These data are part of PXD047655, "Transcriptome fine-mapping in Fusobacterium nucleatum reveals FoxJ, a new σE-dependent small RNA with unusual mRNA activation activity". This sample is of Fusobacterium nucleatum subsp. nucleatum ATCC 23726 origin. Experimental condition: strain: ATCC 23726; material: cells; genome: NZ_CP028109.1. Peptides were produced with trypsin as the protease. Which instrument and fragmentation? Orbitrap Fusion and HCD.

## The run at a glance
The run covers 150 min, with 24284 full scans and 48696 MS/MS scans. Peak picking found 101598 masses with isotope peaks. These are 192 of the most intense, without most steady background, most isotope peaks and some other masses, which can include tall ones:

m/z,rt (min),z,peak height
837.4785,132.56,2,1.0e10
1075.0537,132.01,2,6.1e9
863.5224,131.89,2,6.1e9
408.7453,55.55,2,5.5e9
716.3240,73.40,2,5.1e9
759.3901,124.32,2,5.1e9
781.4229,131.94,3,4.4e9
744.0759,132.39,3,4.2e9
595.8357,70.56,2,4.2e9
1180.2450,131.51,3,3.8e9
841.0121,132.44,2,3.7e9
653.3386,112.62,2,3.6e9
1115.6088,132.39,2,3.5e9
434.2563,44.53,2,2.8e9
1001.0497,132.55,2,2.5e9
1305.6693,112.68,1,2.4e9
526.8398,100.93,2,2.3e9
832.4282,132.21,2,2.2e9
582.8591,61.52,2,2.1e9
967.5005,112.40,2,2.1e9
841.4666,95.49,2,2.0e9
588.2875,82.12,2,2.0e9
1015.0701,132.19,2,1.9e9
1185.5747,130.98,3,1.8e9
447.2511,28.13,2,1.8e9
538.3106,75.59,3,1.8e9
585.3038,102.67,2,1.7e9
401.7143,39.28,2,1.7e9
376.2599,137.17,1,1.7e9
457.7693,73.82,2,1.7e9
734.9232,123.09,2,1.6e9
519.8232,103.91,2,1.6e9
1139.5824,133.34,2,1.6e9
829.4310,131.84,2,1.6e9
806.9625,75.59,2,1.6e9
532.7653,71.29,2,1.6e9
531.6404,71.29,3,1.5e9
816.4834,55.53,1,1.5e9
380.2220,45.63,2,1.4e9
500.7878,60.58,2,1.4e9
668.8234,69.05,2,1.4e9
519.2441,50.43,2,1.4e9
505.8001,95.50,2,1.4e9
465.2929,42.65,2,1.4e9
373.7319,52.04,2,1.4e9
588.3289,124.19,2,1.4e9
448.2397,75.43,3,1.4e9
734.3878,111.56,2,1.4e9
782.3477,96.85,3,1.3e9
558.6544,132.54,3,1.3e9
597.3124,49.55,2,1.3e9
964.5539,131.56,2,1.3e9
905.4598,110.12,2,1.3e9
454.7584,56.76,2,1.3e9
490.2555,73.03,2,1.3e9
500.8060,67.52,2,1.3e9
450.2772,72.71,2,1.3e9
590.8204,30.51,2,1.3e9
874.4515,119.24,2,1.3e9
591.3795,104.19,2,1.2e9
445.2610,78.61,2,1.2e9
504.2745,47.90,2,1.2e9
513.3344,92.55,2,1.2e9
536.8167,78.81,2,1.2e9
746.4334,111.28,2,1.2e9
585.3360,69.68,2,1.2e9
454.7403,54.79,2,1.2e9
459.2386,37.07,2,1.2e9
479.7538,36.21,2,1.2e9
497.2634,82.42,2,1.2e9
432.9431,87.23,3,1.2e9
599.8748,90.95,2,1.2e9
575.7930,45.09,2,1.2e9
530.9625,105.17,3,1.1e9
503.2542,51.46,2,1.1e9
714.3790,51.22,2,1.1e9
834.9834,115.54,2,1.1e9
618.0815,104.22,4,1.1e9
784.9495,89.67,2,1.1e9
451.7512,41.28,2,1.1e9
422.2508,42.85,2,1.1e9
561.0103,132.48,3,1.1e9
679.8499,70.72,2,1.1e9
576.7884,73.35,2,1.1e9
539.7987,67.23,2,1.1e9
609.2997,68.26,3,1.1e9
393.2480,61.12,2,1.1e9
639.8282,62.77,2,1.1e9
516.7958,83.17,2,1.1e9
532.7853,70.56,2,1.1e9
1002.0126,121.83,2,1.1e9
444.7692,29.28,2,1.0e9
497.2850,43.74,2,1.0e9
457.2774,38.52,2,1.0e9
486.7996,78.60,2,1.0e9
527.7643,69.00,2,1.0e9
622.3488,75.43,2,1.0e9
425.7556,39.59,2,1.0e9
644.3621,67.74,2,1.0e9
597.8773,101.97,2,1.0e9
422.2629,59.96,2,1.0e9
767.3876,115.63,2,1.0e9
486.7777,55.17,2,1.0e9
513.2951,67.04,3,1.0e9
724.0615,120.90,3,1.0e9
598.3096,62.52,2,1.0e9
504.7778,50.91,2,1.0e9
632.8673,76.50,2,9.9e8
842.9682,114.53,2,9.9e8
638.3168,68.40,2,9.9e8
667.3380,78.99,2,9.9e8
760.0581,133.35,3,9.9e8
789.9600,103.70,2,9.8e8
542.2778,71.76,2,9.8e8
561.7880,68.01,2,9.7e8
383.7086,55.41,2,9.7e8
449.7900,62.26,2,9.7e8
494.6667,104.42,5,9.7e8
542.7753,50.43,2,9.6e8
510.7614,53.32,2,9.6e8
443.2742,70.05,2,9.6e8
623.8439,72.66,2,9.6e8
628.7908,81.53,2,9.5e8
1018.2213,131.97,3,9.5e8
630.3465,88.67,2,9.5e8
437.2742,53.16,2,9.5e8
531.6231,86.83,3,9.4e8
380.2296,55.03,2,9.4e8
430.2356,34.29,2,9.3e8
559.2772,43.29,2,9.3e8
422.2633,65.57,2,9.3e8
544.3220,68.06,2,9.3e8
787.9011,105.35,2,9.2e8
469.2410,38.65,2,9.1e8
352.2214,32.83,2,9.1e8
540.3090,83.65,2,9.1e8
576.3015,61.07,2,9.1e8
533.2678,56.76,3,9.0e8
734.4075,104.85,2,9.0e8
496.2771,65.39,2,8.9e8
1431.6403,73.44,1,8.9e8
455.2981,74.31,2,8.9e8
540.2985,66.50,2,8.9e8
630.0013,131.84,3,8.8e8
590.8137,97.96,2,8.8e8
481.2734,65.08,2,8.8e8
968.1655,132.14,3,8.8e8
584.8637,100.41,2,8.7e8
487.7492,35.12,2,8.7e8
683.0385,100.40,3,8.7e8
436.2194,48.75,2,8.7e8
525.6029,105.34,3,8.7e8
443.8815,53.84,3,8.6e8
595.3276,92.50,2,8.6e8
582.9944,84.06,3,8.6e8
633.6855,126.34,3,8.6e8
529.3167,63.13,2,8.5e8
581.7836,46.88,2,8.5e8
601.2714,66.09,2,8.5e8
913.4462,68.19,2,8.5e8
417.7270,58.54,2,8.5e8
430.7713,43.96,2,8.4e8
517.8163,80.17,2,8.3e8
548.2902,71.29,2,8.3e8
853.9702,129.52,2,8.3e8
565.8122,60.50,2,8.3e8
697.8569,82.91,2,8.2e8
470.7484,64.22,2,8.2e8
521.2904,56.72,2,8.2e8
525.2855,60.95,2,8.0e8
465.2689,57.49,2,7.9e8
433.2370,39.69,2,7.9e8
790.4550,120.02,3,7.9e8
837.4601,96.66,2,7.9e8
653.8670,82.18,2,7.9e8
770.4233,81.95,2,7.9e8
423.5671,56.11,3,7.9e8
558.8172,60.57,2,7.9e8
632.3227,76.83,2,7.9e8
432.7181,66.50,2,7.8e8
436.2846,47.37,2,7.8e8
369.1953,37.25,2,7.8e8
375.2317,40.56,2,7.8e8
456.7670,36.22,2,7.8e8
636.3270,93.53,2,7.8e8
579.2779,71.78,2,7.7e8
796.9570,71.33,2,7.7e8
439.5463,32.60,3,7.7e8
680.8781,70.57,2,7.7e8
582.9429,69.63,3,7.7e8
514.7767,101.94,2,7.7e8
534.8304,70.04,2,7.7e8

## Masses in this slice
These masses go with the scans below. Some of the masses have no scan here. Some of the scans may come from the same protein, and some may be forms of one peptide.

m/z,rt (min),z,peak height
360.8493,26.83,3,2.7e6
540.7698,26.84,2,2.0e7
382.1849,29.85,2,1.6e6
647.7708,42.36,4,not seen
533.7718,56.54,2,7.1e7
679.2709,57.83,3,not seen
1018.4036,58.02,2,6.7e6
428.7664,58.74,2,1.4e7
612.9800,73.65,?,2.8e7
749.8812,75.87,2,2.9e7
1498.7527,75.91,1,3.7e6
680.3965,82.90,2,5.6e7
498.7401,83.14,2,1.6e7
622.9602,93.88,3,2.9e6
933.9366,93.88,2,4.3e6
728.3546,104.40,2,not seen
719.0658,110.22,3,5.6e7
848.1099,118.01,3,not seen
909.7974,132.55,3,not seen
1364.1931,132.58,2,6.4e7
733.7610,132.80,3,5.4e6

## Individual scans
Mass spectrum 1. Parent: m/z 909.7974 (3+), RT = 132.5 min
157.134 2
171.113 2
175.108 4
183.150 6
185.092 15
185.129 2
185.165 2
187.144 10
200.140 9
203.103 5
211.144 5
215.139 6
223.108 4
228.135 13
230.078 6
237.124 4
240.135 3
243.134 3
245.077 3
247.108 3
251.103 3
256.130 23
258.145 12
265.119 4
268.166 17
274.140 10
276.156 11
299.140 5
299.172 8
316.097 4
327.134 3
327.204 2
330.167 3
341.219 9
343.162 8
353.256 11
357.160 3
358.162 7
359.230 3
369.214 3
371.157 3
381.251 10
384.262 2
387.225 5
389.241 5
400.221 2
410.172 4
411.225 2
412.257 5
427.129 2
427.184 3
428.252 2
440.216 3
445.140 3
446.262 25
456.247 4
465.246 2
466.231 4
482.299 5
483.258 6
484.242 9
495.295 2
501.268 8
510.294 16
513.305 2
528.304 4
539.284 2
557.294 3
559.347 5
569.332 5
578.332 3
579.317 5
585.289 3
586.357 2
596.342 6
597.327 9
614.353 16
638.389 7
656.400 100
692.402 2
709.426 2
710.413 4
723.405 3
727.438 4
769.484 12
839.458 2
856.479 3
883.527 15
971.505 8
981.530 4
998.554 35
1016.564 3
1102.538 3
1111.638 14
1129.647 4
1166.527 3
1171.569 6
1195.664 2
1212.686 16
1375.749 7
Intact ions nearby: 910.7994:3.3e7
Assigned peaks: [(157.13, "int AL-CO"), (171.11, "int LG"), (175.11, "a2"), (183.15, "int LP-CO"), (185.09, "b2-H2O"), (185.13, "int AL"), (187.14, "int TI-CO"), (200.14, "int LN-CO"), (203.10, "b2"), (211.14, "int LP"), (215.14, "int TI"), (223.11, "int SY-CO"), (228.14, "int LN"), (230.08, "int DN"), (237.12, "int YT-CO"), (243.13, "int LE"), (245.08, "int ED"), (247.11, "int YT-H2O"), (251.10, "int SY"), (256.13, "b3-H2O"), (258.15, "y2-H2O"), (265.12, "int YT"), (268.17, "int PLG"), (274.14, "b3"), (276.16, "y2"), (299.14, "int YY-CO"), (299.17, "int ALN"), (327.13, "int YY"), (330.17, "int TID"), (341.22, "int LNI"), (343.16, "int IDN"), (358.16, "int LED"), (359.23, "a4"), (369.21, "b4-H2O"), (381.25, "int LPLG"), (387.23, "b4"), (389.24, "y3"), (400.22, "int TALN"), (412.26, "int ALNI"), (428.25, "y4-H2O"), (440.22, "int DNLP"), (446.26, "y4"), (456.25, "int IDNL"), (483.26, "b5-H2O"), (484.24, "b5-NH3"), (501.27, "b5"), (510.29, "int PLGLE"), (559.35, "y5"), (586.36, "a6"), (596.34, "b6-H2O"), (597.33, "b6-NH3"), (614.35, "b6"), (638.39, "y6-H2O"), (656.40, "y6"), (709.43, "b7-H2O"), (710.41, "b7-NH3"), (727.44, "b7"), (769.48, "y7"), (839.46, "b8-NH3"), (856.48, "b8"), (883.53, "y8"), (971.51, "b9"), (981.53, "y9-NH3"), (998.55, "y9"), (1102.54, "b10"), (1111.64, "y10"), (1171.57, "b11-H2O"), (1195.66, "y11-NH3"), (1212.69, "y11"), (1375.75, "y12")]
Possible sequences:
- TTALNILEDMSYYTIDNLPLGLEK (99%)

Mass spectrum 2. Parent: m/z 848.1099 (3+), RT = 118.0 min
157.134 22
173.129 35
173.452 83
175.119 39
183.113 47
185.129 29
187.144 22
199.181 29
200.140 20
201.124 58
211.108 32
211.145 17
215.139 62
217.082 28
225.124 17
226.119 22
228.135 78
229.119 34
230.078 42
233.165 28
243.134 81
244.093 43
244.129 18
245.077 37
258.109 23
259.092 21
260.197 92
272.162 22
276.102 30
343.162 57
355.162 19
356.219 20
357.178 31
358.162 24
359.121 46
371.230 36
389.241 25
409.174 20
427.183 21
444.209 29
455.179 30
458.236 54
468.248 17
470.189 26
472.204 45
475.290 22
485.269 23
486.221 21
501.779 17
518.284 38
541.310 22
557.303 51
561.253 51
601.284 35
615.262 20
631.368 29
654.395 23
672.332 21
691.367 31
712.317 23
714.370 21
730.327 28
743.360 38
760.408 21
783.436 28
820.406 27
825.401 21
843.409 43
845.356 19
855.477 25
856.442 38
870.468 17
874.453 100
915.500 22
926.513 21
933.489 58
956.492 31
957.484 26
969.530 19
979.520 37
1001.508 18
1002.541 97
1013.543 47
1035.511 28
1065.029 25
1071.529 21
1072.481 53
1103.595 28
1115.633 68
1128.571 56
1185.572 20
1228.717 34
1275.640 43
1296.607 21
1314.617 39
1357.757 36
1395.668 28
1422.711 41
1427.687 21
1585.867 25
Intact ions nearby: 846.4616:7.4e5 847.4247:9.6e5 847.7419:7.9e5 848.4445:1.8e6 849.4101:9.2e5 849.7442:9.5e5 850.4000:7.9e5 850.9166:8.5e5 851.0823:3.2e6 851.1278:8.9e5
Assigned peaks: [(200.14, "a2"), (211.11, "b2-NH3"), (228.14, "b2"), (260.20, "y2"), (343.16, "b3"), (356.22, "int IEI"), (357.18, "int NEL"), (358.16, "int DEI"), (359.12, "int NDE"), (371.23, "y3-H2O"), (389.24, "y3"), (444.21, "a4"), (455.18, "b4-NH3"), (472.20, "b4"), (485.27, "int IKNE"), (486.22, "int NELE"), (501.78, "y8²⁺"), (518.28, "y4"), (631.37, "y5"), (760.41, "y6"), (856.44, "y7-H2O"), (874.45, "y7"), (956.49, "b16²⁺"), (979.52, "y16²⁺"), (1002.54, "y8"), (1072.48, "b9"), (1115.63, "y9"), (1185.57, "b10"), (1228.72, "y10"), (1296.61, "b11-H2O"), (1314.62, "b11"), (1357.76, "y11"), (1427.69, "b12"), (1585.87, "y13")]
Possible sequences:
- LNDEIEDKDIEIIKNELEEIK (99%)

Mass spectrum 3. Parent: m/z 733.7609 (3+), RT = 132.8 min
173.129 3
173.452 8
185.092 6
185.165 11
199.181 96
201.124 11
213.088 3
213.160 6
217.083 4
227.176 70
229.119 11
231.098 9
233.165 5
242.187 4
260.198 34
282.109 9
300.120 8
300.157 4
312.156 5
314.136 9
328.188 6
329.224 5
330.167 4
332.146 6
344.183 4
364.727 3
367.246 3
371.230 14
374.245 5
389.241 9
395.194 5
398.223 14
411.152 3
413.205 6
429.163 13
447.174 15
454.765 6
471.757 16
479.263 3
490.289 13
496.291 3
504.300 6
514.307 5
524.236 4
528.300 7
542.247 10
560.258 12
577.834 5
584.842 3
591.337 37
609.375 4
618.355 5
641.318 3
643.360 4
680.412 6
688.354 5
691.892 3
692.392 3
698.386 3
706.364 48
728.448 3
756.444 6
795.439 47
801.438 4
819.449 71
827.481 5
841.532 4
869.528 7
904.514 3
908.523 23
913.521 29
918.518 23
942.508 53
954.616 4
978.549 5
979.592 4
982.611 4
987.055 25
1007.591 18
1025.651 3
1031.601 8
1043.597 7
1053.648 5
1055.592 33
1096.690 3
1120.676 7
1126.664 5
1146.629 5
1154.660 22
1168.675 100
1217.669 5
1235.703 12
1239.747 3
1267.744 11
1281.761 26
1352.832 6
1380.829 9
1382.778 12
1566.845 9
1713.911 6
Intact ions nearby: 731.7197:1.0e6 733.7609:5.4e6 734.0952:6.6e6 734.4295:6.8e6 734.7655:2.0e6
Assigned peaks: [(185.17, "int LV-CO"), (199.18, "a2"), (201.12, "int DL-CO"), (213.09, "int TE-H2O"), (213.16, "int LV"), (217.08, "int DT"), (227.18, "b2"), (229.12, "int DL"), (231.10, "int TE"), (242.19, "y2-H2O"), (260.20, "y2"), (300.16, "int IAD"), (312.16, "int IDT-H2O"), (314.14, "int TTE-H2O"), (328.19, "int DLV"), (330.17, "int IDT"), (332.15, "int TTE"), (344.18, "int TEI"), (367.25, "int PIR"), (371.23, "y3-H2O"), (374.25, "b3"), (389.24, "y3"), (447.17, "int DTTE"), (490.29, "y4"), (496.29, "int PIRE"), (584.84, "b10²⁺"), (591.34, "y5"), (609.38, "int PIREI"), (680.41, "int PIREIA"), (688.35, "y6-H2O"), (706.36, "y6"), (801.44, "y7-H2O"), (819.45, "y7"), (841.53, "a7"), (869.53, "b7"), (904.51, "y16-H2O²⁺"), (913.52, "y16²⁺"), (918.52, "y8"), (954.62, "a8"), (978.55, "y17-NH3²⁺"), (982.61, "b8"), (987.06, "y17²⁺"), (1025.65, "a9"), (1031.60, "y9"), (1043.60, "y18²⁺"), (1053.65, "b9"), (1146.63, "y10"), (1168.68, "b10"), (1217.67, "y11"), (1281.76, "b11"), (1352.83, "a12"), (1380.83, "b12")]
Possible sequences:
- ILFPIREIADLVIDTTEIK (99%)

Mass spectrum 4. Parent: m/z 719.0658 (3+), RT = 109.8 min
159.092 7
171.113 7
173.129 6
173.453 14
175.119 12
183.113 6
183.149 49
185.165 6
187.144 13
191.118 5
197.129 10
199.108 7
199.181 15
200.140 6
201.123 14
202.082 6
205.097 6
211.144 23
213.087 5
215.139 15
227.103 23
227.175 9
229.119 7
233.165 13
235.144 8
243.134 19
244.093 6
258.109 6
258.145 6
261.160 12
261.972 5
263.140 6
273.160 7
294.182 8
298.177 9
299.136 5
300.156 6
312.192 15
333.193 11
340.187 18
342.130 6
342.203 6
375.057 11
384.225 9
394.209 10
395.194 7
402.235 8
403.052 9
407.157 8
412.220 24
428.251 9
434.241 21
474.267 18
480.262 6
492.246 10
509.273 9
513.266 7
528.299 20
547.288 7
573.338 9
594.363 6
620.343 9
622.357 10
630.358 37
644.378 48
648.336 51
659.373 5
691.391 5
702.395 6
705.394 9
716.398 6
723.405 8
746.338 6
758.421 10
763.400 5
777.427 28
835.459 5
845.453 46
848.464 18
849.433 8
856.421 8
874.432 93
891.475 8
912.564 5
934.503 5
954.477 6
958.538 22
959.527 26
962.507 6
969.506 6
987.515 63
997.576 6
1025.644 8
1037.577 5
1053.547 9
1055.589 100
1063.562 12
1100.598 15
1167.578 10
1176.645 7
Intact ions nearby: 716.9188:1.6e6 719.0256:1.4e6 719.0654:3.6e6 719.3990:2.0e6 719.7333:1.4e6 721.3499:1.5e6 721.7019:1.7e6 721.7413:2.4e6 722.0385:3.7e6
Assigned peaks: -
Possible sequences: not identified

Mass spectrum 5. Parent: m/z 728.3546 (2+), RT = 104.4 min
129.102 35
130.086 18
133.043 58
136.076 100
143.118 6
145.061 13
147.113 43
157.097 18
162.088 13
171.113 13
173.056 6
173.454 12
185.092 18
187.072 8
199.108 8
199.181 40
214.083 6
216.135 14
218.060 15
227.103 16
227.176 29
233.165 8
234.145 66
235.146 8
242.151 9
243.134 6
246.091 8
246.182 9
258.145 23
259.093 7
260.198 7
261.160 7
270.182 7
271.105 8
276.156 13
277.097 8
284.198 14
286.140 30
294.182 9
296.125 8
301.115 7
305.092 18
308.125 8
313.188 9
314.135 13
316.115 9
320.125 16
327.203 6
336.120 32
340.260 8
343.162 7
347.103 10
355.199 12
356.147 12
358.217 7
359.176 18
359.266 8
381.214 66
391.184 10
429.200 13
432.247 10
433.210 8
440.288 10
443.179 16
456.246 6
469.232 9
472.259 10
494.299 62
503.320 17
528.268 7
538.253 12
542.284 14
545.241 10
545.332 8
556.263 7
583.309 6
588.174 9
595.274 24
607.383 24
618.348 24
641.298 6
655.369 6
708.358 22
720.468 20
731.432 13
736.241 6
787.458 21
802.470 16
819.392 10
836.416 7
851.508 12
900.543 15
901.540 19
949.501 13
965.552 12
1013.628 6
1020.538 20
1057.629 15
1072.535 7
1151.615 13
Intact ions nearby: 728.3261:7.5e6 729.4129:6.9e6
Assigned peaks: [(129.10, "y1-H2O"), (130.09, "y1-NH3"), (133.04, "imm. C(cam)"), (145.06, "b2"), (147.11, "y1"), (216.14, "y2-H2O"), (234.15, "y2"), (277.10, "a3"), (301.12, "int GEN"), (305.09, "b3"), (340.26, "int LIL"), (347.10, "int C(+57.02)GE"), (358.22, "int MLI"), (359.18, "int NML"), (381.21, "y3"), (472.26, "int NMLI"), (494.30, "y4"), (588.17, "b6-NH3"), (607.38, "y5"), (720.47, "y6"), (736.24, "b7"), (851.51, "y7"), (965.55, "y8"), (1151.62, "y10")]
Possible sequences:
- SGC(+57.02)GENMLILFSK (99%)

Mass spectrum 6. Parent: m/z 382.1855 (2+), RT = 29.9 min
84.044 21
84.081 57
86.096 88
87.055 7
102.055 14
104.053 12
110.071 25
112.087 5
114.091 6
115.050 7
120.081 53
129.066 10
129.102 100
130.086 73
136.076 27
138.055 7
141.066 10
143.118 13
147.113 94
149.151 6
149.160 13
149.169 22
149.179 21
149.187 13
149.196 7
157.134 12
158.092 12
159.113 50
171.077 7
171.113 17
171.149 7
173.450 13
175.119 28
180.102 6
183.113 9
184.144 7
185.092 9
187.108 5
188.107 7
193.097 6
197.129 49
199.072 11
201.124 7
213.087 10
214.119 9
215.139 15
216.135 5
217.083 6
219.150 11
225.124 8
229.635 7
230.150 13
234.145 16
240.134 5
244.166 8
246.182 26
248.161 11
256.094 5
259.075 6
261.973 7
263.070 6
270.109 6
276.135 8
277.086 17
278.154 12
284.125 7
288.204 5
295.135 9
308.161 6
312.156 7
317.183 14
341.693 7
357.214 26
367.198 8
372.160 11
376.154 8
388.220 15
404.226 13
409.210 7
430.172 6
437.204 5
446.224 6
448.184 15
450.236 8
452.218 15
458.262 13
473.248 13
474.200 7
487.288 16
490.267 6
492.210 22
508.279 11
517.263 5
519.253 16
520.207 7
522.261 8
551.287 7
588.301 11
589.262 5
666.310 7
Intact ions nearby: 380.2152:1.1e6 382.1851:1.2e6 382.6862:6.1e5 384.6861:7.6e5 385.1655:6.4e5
Assigned peaks: -
Possible sequences: unknown

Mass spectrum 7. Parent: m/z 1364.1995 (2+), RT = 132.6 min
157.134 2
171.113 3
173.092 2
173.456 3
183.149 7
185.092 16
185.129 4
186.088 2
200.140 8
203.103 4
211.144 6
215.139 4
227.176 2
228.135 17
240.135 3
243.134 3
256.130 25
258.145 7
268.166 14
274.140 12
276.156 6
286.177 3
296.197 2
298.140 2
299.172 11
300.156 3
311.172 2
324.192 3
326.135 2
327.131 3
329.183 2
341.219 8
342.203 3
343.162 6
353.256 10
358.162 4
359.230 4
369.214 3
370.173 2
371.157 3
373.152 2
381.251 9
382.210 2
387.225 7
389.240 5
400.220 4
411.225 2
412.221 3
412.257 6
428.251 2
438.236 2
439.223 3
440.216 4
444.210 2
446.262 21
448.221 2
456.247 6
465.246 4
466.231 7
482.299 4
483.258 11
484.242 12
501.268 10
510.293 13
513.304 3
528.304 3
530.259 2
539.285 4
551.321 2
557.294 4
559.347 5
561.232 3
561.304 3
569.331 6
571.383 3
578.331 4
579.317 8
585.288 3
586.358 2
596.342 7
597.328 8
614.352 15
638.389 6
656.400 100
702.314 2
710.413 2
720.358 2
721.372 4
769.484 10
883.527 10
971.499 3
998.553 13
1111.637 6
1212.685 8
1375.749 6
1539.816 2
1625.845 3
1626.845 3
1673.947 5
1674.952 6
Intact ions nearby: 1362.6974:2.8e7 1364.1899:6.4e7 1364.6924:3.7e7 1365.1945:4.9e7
Same neutral mass as scan 1, at another charge and at about the same time. The peaks in common include scan 1's y5, y6, y7, y8, y9, y10, y11 and y12.
Assigned peaks: [(157.13, "int AL-CO"), (171.11, "int LG"), (173.09, "int TA"), (183.15, "int LP-CO"), (185.09, "b2-H2O"), (185.13, "int AL"), (200.14, "int LN-CO"), (203.10, "b2"), (211.14, "int LP"), (215.14, "int TI"), (227.18, "int IL"), (228.14, "int LN"), (243.13, "int LE"), (256.13, "b3-H2O"), (258.15, "y2-H2O"), (268.17, "int PLG"), (274.14, "b3"), (276.16, "y2"), (286.18, "int TAL"), (299.17, "int ALN"), (300.16, "int GLE"), (341.22, "int LNI"), (343.16, "int IDN"), (358.16, "int LED"), (359.23, "a4"), (369.21, "b4-H2O"), (381.25, "int LPLG"), (387.23, "b4"), (389.24, "y3"), (400.22, "int TALN"), (412.26, "int ALNI"), (428.25, "y4-H2O"), (440.22, "int DNLP"), (444.21, "int TIDN"), (446.26, "y4"), (456.25, "int IDNL"), (483.26, "b5-H2O"), (484.24, "b5-NH3"), (501.27, "b5"), (510.29, "int PLGLE"), (559.35, "y5"), (586.36, "a6"), (596.34, "b6-H2O"), (597.33, "b6-NH3"), (614.35, "b6"), (638.39, "y6-H2O"), (656.40, "y6"), (710.41, "b7-NH3"), (769.48, "y7"), (883.53, "y8"), (971.50, "b9"), (998.55, "y9"), (1111.64, "y10"), (1212.69, "y11"), (1375.75, "y12"), (1625.85, "y14"), (1626.85, "y14 iso1")]
Possible sequences:
- TTALNILEDMSYYTIDNLPLGLEK (99%)

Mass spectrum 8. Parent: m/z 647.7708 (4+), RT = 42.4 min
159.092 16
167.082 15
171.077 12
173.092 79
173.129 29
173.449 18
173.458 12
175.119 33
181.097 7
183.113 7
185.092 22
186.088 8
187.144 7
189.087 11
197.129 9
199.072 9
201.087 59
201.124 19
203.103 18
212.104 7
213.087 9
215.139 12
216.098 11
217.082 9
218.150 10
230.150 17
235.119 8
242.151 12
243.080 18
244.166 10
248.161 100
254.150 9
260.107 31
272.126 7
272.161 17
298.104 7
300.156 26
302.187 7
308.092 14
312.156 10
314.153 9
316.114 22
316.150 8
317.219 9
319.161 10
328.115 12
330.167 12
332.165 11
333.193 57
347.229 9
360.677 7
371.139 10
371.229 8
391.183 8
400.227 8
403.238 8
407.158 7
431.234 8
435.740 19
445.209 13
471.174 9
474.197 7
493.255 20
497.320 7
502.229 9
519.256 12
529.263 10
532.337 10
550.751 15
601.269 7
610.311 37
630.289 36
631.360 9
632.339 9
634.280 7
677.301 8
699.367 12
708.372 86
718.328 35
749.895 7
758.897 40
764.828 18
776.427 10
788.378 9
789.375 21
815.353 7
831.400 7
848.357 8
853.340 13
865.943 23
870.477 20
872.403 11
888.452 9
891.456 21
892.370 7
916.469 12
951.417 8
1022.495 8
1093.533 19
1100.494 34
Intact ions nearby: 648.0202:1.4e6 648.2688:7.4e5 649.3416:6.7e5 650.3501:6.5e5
Assigned peaks: -
Possible sequences: unidentified

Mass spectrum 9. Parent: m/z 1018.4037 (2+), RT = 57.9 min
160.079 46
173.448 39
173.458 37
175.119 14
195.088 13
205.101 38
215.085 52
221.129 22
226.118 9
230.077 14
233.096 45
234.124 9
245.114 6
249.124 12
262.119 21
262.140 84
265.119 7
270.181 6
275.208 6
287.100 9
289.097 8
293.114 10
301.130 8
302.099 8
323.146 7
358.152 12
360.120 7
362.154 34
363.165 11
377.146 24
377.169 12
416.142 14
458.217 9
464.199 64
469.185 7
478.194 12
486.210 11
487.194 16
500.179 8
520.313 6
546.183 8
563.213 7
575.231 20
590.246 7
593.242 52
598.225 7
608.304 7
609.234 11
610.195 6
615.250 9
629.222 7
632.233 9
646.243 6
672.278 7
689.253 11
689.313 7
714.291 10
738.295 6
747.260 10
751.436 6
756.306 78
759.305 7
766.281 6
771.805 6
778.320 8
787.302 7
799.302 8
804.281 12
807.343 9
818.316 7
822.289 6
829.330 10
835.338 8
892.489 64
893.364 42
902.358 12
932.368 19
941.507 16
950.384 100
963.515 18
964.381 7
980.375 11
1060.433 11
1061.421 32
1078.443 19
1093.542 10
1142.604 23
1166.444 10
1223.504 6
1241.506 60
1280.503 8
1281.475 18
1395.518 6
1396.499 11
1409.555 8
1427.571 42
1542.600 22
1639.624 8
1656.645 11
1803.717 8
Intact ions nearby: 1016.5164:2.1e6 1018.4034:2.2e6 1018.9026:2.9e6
Assigned peaks: [(195.09, "int GH"), (205.10, "a2"), (215.09, "b2-H2O"), (221.13, "int TF-CO"), (230.08, "int ND"), (233.10, "b2"), (234.12, "int FN-CO"), (245.11, "y2-NH3"), (249.12, "int TF"), (262.12, "int FN"), (262.14, "y2"), (265.12, "int EY-CO"), (287.10, "int NDG"), (293.11, "int EY"), (301.13, "int HY"), (302.10, "int DGE"), (323.15, "int QGH"), (358.15, "int GHY"), (362.15, "b3-H2O"), (363.17, "int TFN"), (377.15, "int FND"), (377.17, "y3"), (416.14, "int NDGE"), (464.20, "y4"), (478.19, "int TFND"), (486.21, "int YQGH"), (487.19, "int GHYE"), (575.23, "y5-H2O"), (593.24, "y5"), (609.23, "b5"), (714.29, "y12²⁺"), (738.30, "y6-H2O"), (756.31, "y6"), (771.81, "y13²⁺"), (893.36, "y7"), (902.36, "y15²⁺"), (932.37, "y8-H2O"), (950.38, "y8"), (1060.43, "y9-H2O"), (1061.42, "y9-NH3"), (1078.44, "y9"), (1223.50, "y10-H2O"), (1241.51, "y10"), (1280.50, "b11"), (1409.56, "y12-H2O"), (1427.57, "y12"), (1542.60, "y13"), (1639.62, "y14-NH3"), (1656.65, "y14"), (1803.72, "y15")]
Possible sequences:
- MTFNDGEYQGHYESDDK (99%)

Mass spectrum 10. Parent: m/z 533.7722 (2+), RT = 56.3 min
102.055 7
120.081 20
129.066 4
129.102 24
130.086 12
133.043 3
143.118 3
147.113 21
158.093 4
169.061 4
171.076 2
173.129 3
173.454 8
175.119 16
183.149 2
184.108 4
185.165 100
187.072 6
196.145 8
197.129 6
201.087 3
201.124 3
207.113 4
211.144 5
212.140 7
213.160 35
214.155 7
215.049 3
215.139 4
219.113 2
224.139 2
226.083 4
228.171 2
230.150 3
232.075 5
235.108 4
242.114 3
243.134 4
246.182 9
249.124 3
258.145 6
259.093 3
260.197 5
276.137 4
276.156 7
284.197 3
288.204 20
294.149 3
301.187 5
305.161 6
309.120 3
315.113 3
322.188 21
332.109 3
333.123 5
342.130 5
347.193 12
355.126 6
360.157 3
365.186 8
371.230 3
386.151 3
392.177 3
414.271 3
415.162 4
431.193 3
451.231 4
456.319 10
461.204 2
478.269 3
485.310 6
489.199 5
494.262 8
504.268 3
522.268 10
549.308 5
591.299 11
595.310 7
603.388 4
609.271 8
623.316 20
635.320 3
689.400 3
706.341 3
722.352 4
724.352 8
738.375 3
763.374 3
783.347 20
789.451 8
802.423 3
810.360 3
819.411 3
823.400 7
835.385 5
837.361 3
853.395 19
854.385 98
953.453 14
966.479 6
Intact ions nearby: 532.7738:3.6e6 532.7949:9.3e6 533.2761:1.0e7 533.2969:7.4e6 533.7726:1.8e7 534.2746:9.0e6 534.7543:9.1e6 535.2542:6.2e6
Assigned peaks: [(102.06, "imm. E"), (120.08, "imm. F"), (133.04, "imm. C(cam)"), (158.09, "y1-NH3"), (175.12, "y1"), (185.17, "a2"), (201.09, "int AE"), (213.16, "b2"), (232.08, "int AC(+57.02)"), (284.20, "b3"), (305.16, "y2-NH3"), (315.11, "int AC(+57.02)T-H2O"), (322.19, "y2"), (333.12, "int AC(+57.02)T"), (392.18, "y6²⁺"), (451.23, "y3"), (522.27, "y4"), (623.32, "y5"), (783.35, "y6"), (837.36, "y7-NH3"), (854.39, "y7"), (953.45, "y8")]
Possible sequences:
- IVAC(+57.02)TAEFR (99%)
Probably co-isolated: M(+15.99)KGEFPLVK/2 at m/z 532.79, with y1 147.11, y2 246.18, b2 276.14, y4 456.32, y5 603.39, b5 609.27, y7 789.45, b7 819.41

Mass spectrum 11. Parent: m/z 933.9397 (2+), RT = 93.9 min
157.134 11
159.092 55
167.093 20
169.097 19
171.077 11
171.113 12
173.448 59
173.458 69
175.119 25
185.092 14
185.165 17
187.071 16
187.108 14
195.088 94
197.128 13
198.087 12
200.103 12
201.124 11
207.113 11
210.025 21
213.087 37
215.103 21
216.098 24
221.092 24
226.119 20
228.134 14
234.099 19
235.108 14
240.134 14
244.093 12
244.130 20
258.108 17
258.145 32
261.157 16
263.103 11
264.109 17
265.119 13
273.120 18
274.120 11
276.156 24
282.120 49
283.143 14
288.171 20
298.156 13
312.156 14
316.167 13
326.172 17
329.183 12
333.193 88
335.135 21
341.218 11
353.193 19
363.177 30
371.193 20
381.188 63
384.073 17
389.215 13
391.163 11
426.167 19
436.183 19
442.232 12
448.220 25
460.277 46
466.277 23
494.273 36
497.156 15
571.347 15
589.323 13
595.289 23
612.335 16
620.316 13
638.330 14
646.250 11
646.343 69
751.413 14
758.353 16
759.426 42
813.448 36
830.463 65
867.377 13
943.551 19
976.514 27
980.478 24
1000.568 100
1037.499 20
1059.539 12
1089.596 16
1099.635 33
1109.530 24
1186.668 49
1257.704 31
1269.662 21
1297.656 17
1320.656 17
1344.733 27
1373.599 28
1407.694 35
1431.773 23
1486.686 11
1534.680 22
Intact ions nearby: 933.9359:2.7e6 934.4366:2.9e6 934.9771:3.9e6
Assigned peaks: [(159.09, "imm. W"), (167.09, "a2"), (195.09, "b2"), (226.12, "int GSV-H2O"), (240.13, "int ISG-H2O"), (244.13, "int GSV"), (258.15, "int ISG"), (264.11, "b3-H2O"), (282.12, "b3"), (316.17, "y2-NH3"), (333.19, "y2"), (353.19, "a4"), (363.18, "b4-H2O"), (381.19, "b4"), (426.17, "int YFD"), (448.22, "y3"), (466.28, "a5"), (494.27, "b5"), (595.29, "y4"), (620.32, "b7-H2O"), (638.33, "b7"), (751.41, "b8"), (758.35, "y5"), (980.48, "b10"), (1109.53, "b11"), (1373.60, "y11"), (1486.69, "y12"), (1534.68, "b14")]
Possible sequences:
- HGSVISGINDEYFDWK (99%)
Probably co-isolated: YGNTSSASVGIALGEAIEK/2 at m/z 933.98, with b2 221.09, y2 276.16, b3 335.14, b4 436.18, y4 460.28, y5 589.32, y6 646.34, y7 759.43, y8 830.46, y9 943.55, y10 1000.57, y11 1099.64, y12 1186.67, y13 1257.70, y14 1344.73, y15 1431.77

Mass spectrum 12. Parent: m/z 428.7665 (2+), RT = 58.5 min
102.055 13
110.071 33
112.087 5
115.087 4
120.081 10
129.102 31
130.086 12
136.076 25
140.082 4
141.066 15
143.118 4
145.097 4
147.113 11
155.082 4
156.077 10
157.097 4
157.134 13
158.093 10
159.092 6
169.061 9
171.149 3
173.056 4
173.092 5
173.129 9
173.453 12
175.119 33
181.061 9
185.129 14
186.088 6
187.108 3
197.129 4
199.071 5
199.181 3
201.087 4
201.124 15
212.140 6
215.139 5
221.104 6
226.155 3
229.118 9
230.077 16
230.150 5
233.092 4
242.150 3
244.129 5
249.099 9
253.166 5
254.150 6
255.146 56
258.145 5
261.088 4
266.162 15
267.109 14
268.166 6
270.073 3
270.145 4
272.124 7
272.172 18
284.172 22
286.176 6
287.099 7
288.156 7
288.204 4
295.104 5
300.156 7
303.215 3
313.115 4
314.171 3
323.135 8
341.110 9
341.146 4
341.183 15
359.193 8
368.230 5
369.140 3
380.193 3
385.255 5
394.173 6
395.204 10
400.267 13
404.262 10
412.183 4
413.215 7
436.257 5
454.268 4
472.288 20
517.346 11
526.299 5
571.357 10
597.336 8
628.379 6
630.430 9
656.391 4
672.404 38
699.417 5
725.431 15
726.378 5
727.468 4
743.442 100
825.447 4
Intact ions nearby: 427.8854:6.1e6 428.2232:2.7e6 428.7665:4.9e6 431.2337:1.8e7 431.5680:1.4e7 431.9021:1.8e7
Assigned peaks: -
Possible sequences: unknown
A peptide near this m/z would explain some peaks: ANDGVVEAIEHK/3 at m/z 427.89, with y1 147.11, b2 186.09, y2 284.17, y3 413.22, y4 526.30, y5 597.34, y6 726.38, y7 825.45

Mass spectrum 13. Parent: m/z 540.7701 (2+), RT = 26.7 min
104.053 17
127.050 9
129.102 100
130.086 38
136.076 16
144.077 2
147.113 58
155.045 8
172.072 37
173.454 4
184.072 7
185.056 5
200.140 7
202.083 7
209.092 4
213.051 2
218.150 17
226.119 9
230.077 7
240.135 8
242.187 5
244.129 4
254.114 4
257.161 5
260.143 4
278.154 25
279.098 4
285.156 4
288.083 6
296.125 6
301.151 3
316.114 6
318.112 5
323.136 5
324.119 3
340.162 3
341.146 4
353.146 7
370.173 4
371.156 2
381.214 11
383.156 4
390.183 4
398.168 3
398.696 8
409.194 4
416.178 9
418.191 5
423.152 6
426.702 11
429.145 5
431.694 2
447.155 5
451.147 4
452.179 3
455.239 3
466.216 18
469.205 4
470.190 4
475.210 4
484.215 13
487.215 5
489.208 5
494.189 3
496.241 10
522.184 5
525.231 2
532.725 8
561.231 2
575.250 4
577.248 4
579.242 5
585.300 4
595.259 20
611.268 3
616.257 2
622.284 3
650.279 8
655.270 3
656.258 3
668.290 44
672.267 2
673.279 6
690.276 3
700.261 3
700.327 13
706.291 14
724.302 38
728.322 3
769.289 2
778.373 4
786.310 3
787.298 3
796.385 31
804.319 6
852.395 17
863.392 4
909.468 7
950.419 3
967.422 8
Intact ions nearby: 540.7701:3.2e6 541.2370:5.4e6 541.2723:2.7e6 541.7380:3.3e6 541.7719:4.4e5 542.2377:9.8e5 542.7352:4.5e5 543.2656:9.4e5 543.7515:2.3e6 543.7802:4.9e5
Assigned peaks: [(129.10, "y1-H2O"), (130.09, "y1-NH3"), (136.08, "imm. Y"), (144.08, "a2"), (147.11, "y1"), (155.05, "b2-NH3"), (172.07, "b2"), (200.14, "y2-H2O"), (218.15, "y2"), (257.16, "a3"), (285.16, "b3"), (288.08, "int GDD"), (301.15, "int KGD"), (381.21, "y3"), (390.18, "y7-NH3²⁺"), (398.70, "y7²⁺"), (416.18, "int KGDD"), (451.15, "int GDDY"), (455.24, "y8²⁺"), (496.24, "y4"), (585.30, "b6"), (611.27, "y5"), (650.28, "y6-H2O"), (668.29, "y6"), (700.33, "b7"), (778.37, "y7-H2O"), (796.39, "y7"), (863.39, "b8"), (909.47, "y8")]
Possible sequences:
- GNIKGDDYAK (99%)
Probably co-isolated: NDKEEGMMK/2 at m/z 541.24, with b2 230.08, y2 278.15, y3 409.19, y4 466.22, b4 487.22, y5 595.26, b5 616.26, b6 673.28, y6 724.30, b7 804.32, y7 852.40, y8 967.42

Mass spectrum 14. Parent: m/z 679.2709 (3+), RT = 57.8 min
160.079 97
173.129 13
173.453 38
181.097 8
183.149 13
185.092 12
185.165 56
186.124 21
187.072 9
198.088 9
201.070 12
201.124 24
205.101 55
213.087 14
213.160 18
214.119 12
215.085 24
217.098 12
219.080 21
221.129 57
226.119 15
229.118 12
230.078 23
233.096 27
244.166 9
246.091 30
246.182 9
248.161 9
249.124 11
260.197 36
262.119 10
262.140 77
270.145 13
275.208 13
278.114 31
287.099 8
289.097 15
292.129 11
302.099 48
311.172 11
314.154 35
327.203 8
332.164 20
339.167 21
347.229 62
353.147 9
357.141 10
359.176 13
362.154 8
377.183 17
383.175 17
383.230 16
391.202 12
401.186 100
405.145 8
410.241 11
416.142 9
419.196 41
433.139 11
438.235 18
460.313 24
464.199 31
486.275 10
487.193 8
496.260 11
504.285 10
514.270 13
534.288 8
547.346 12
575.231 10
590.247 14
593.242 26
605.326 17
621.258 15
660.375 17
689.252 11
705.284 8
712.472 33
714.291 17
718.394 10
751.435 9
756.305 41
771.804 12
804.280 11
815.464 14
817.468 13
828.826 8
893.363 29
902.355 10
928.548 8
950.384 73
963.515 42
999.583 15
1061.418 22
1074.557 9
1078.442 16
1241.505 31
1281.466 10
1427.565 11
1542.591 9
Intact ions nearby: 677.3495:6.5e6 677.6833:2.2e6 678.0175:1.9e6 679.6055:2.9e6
The same neutral mass as scan 9, in a different charge state and at about the same time. Recurring here: scan 9's y8, y9, y10, y12, y12²⁺, y13, y13²⁺ and y15²⁺.
Assigned peaks: [(205.10, "a2"), (215.09, "b2-H2O"), (233.10, "b2"), (262.14, "y2"), (287.10, "int NDG"), (302.10, "int DGE"), (362.15, "b3-H2O"), (416.14, "int NDGE"), (464.20, "y4"), (487.19, "int GHYE"), (575.23, "y5-H2O"), (593.24, "y5"), (621.26, "y10²⁺"), (705.28, "y12-H2O²⁺"), (714.29, "y12²⁺"), (756.31, "y6"), (771.80, "y13²⁺"), (828.83, "y14²⁺"), (893.36, "y7"), (902.36, "y15²⁺"), (950.38, "y8"), (1061.42, "y9-NH3"), (1078.44, "y9"), (1241.51, "y10"), (1427.57, "y12"), (1542.59, "y13")]
Possible sequences:
- MTFNDGEYQGHYESDDK (99%)

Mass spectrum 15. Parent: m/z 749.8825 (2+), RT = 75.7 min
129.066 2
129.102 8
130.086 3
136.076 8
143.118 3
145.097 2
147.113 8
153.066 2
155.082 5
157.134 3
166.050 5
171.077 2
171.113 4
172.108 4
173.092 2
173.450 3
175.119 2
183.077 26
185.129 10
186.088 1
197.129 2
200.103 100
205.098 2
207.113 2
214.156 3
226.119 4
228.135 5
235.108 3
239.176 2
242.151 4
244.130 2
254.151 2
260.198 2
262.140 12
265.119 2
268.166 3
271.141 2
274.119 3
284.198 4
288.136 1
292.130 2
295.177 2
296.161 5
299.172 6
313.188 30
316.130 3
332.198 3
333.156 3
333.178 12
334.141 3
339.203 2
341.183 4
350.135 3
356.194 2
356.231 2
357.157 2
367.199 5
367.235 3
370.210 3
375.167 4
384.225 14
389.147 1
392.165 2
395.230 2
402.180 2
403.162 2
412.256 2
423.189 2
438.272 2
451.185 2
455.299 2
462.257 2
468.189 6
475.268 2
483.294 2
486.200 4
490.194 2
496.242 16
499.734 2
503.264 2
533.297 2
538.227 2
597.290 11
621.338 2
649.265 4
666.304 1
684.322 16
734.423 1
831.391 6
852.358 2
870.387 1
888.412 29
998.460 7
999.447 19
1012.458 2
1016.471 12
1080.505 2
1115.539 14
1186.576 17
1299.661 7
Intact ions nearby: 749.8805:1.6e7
Assigned peaks: [(129.10, "y1-H2O"), (130.09, "y1-NH3"), (136.08, "imm. Y"), (143.12, "int AV-CO"), (147.11, "y1"), (157.13, "int IA-CO"), (171.11, "int AV"), (172.11, "a2"), (183.08, "b2-NH3"), (185.13, "int IA"), (186.09, "int QG"), (200.10, "b2"), (205.10, "int GF"), (207.11, "int FS-CO"), (214.16, "int QI-CO"), (228.14, "int VQ"), (235.11, "int FS"), (242.15, "int QI"), (244.13, "y2-H2O"), (262.14, "y2"), (265.12, "int TY"), (274.12, "int GFS-H2O"), (284.20, "int IAV"), (292.13, "int GFS"), (295.18, "b3-H2O"), (296.16, "b3-NH3"), (299.17, "int AVQ"), (313.19, "b3"), (333.16, "int QGF"), (333.18, "y3"), (350.14, "int YAD"), (356.19, "int AVQG"), (356.23, "a4"), (367.20, "b4-NH3"), (384.23, "b4"), (412.26, "int QIAV"), (423.19, "int STYA"), (451.19, "int TYAD"), (455.30, "a5"), (483.29, "b5"), (496.24, "y4"), (499.73, "y9-H2O²⁺"), (597.29, "y5"), (684.32, "y6"), (831.39, "y7"), (888.41, "y8"), (998.46, "y9-H2O"), (999.45, "y9-NH3"), (1016.47, "y9"), (1115.54, "y10"), (1186.58, "y11"), (1299.66, "y12")]
Possible sequences:
- AQIAVQGFSTYADK (99%)

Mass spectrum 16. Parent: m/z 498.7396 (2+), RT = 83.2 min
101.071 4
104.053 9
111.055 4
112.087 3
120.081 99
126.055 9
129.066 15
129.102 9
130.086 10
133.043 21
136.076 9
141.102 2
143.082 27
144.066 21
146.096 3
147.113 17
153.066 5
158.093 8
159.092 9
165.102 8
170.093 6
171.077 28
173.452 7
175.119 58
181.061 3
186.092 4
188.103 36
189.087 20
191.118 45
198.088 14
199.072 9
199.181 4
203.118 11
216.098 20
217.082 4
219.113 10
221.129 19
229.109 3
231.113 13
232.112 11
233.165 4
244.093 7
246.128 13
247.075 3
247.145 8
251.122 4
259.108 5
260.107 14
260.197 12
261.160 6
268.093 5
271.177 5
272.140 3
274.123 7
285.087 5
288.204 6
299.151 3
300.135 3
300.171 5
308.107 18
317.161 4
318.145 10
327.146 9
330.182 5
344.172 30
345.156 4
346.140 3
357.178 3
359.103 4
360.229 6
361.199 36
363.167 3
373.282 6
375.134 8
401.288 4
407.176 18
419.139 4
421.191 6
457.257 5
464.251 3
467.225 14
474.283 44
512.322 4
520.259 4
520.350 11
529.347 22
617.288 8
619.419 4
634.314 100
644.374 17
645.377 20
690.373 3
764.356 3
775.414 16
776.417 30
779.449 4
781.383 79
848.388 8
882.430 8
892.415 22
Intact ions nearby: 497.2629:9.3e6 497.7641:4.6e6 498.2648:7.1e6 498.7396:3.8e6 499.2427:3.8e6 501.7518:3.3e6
Assigned peaks: [(112.09, "imm. R-NH3"), (120.08, "imm. F"), (133.04, "imm. C(cam)"), (158.09, "y1-NH3"), (159.09, "imm. W"), (175.12, "y1"), (188.10, "a2"), (198.09, "b2-H2O"), (199.07, "b2-NH3"), (216.10, "b2"), (246.13, "int C(+57.02)I-CO"), (274.12, "int C(+57.02)I"), (300.17, "int IW"), (308.11, "int FC(+57.02)"), (344.17, "y2-NH3"), (345.16, "b3-H2O"), (346.14, "b3-NH3"), (361.20, "y2"), (363.17, "b3"), (421.19, "int FC(+57.02)I"), (457.26, "y3-NH3"), (474.28, "y3"), (617.29, "y4-NH3"), (634.31, "y4"), (764.36, "y5-NH3"), (781.38, "y5"), (882.43, "y6")]
Possible sequences:
- NTFC(+57.02)IWR (99%)

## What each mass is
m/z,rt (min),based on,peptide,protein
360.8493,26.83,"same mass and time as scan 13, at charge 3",GNIKGDDYAK,FMN-binding domain protein (D5RCB1)
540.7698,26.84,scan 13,GNIKGDDYAK,FMN-binding domain protein (D5RCB1)
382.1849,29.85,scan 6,not assigned,-
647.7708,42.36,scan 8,not assigned,-
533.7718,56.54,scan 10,IVAC(+57.02)TAEFR,FMN-binding domain protein (D5RCB1)
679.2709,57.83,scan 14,MTFNDGEYQGHYESDDK,FMN-binding domain protein (D5RCB1)
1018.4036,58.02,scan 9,MTFNDGEYQGHYESDDK,FMN-binding domain protein (D5RCB1)
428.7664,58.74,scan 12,not assigned,-
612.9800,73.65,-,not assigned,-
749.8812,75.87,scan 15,AQIAVQGFSTYADK,FMN-binding domain protein (D5RCB1)
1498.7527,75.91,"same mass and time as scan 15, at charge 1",AQIAVQGFSTYADK,FMN-binding domain protein (D5RCB1)
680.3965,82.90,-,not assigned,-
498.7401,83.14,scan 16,NTFC(+57.02)IWR,Uncharacterized protein (D5RAR1)
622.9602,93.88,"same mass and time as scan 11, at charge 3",HGSVISGINDEYFDWK,Uncharacterized protein (D5RAR1)
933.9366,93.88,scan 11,HGSVISGINDEYFDWK,Uncharacterized protein (D5RAR1)
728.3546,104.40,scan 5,SGC(+57.02)GENMLILFSK,Uncharacterized protein (D5RAR1)
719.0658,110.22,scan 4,not assigned,-
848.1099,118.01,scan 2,LNDEIEDKDIEIIKNELEEIK,Uncharacterized protein (D5RAR1)
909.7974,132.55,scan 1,TTALNILEDMSYYTIDNLPLGLEK,FN1089
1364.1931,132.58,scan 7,TTALNILEDMSYYTIDNLPLGLEK,FN1089
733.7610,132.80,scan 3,ILFPIREIADLVIDTTEIK,FN1089

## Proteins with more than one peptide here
- Scans 1, 3 and 7: 2 peptides of Nucleotide-binding protein FN1089 (FN1089, Q8REL1). These scans cover residues 18-41 and 120-138 of its 290 residues.
- Scans 2, 5, 11 and 16: 4 peptides of Uncharacterized protein (HMPREF0397_0296, D5RAR1). These scans cover residues 56-84, 115-121 and 187-207 of its 212 residues.
- Scans 9, 10, 13, 14 and 15: 4 peptides of FMN-binding domain protein (HMPREF0397_0846, D5RCB1). These scans cover residues 27-43, 60-68, 72-81 and 91-104 of its 140 residues.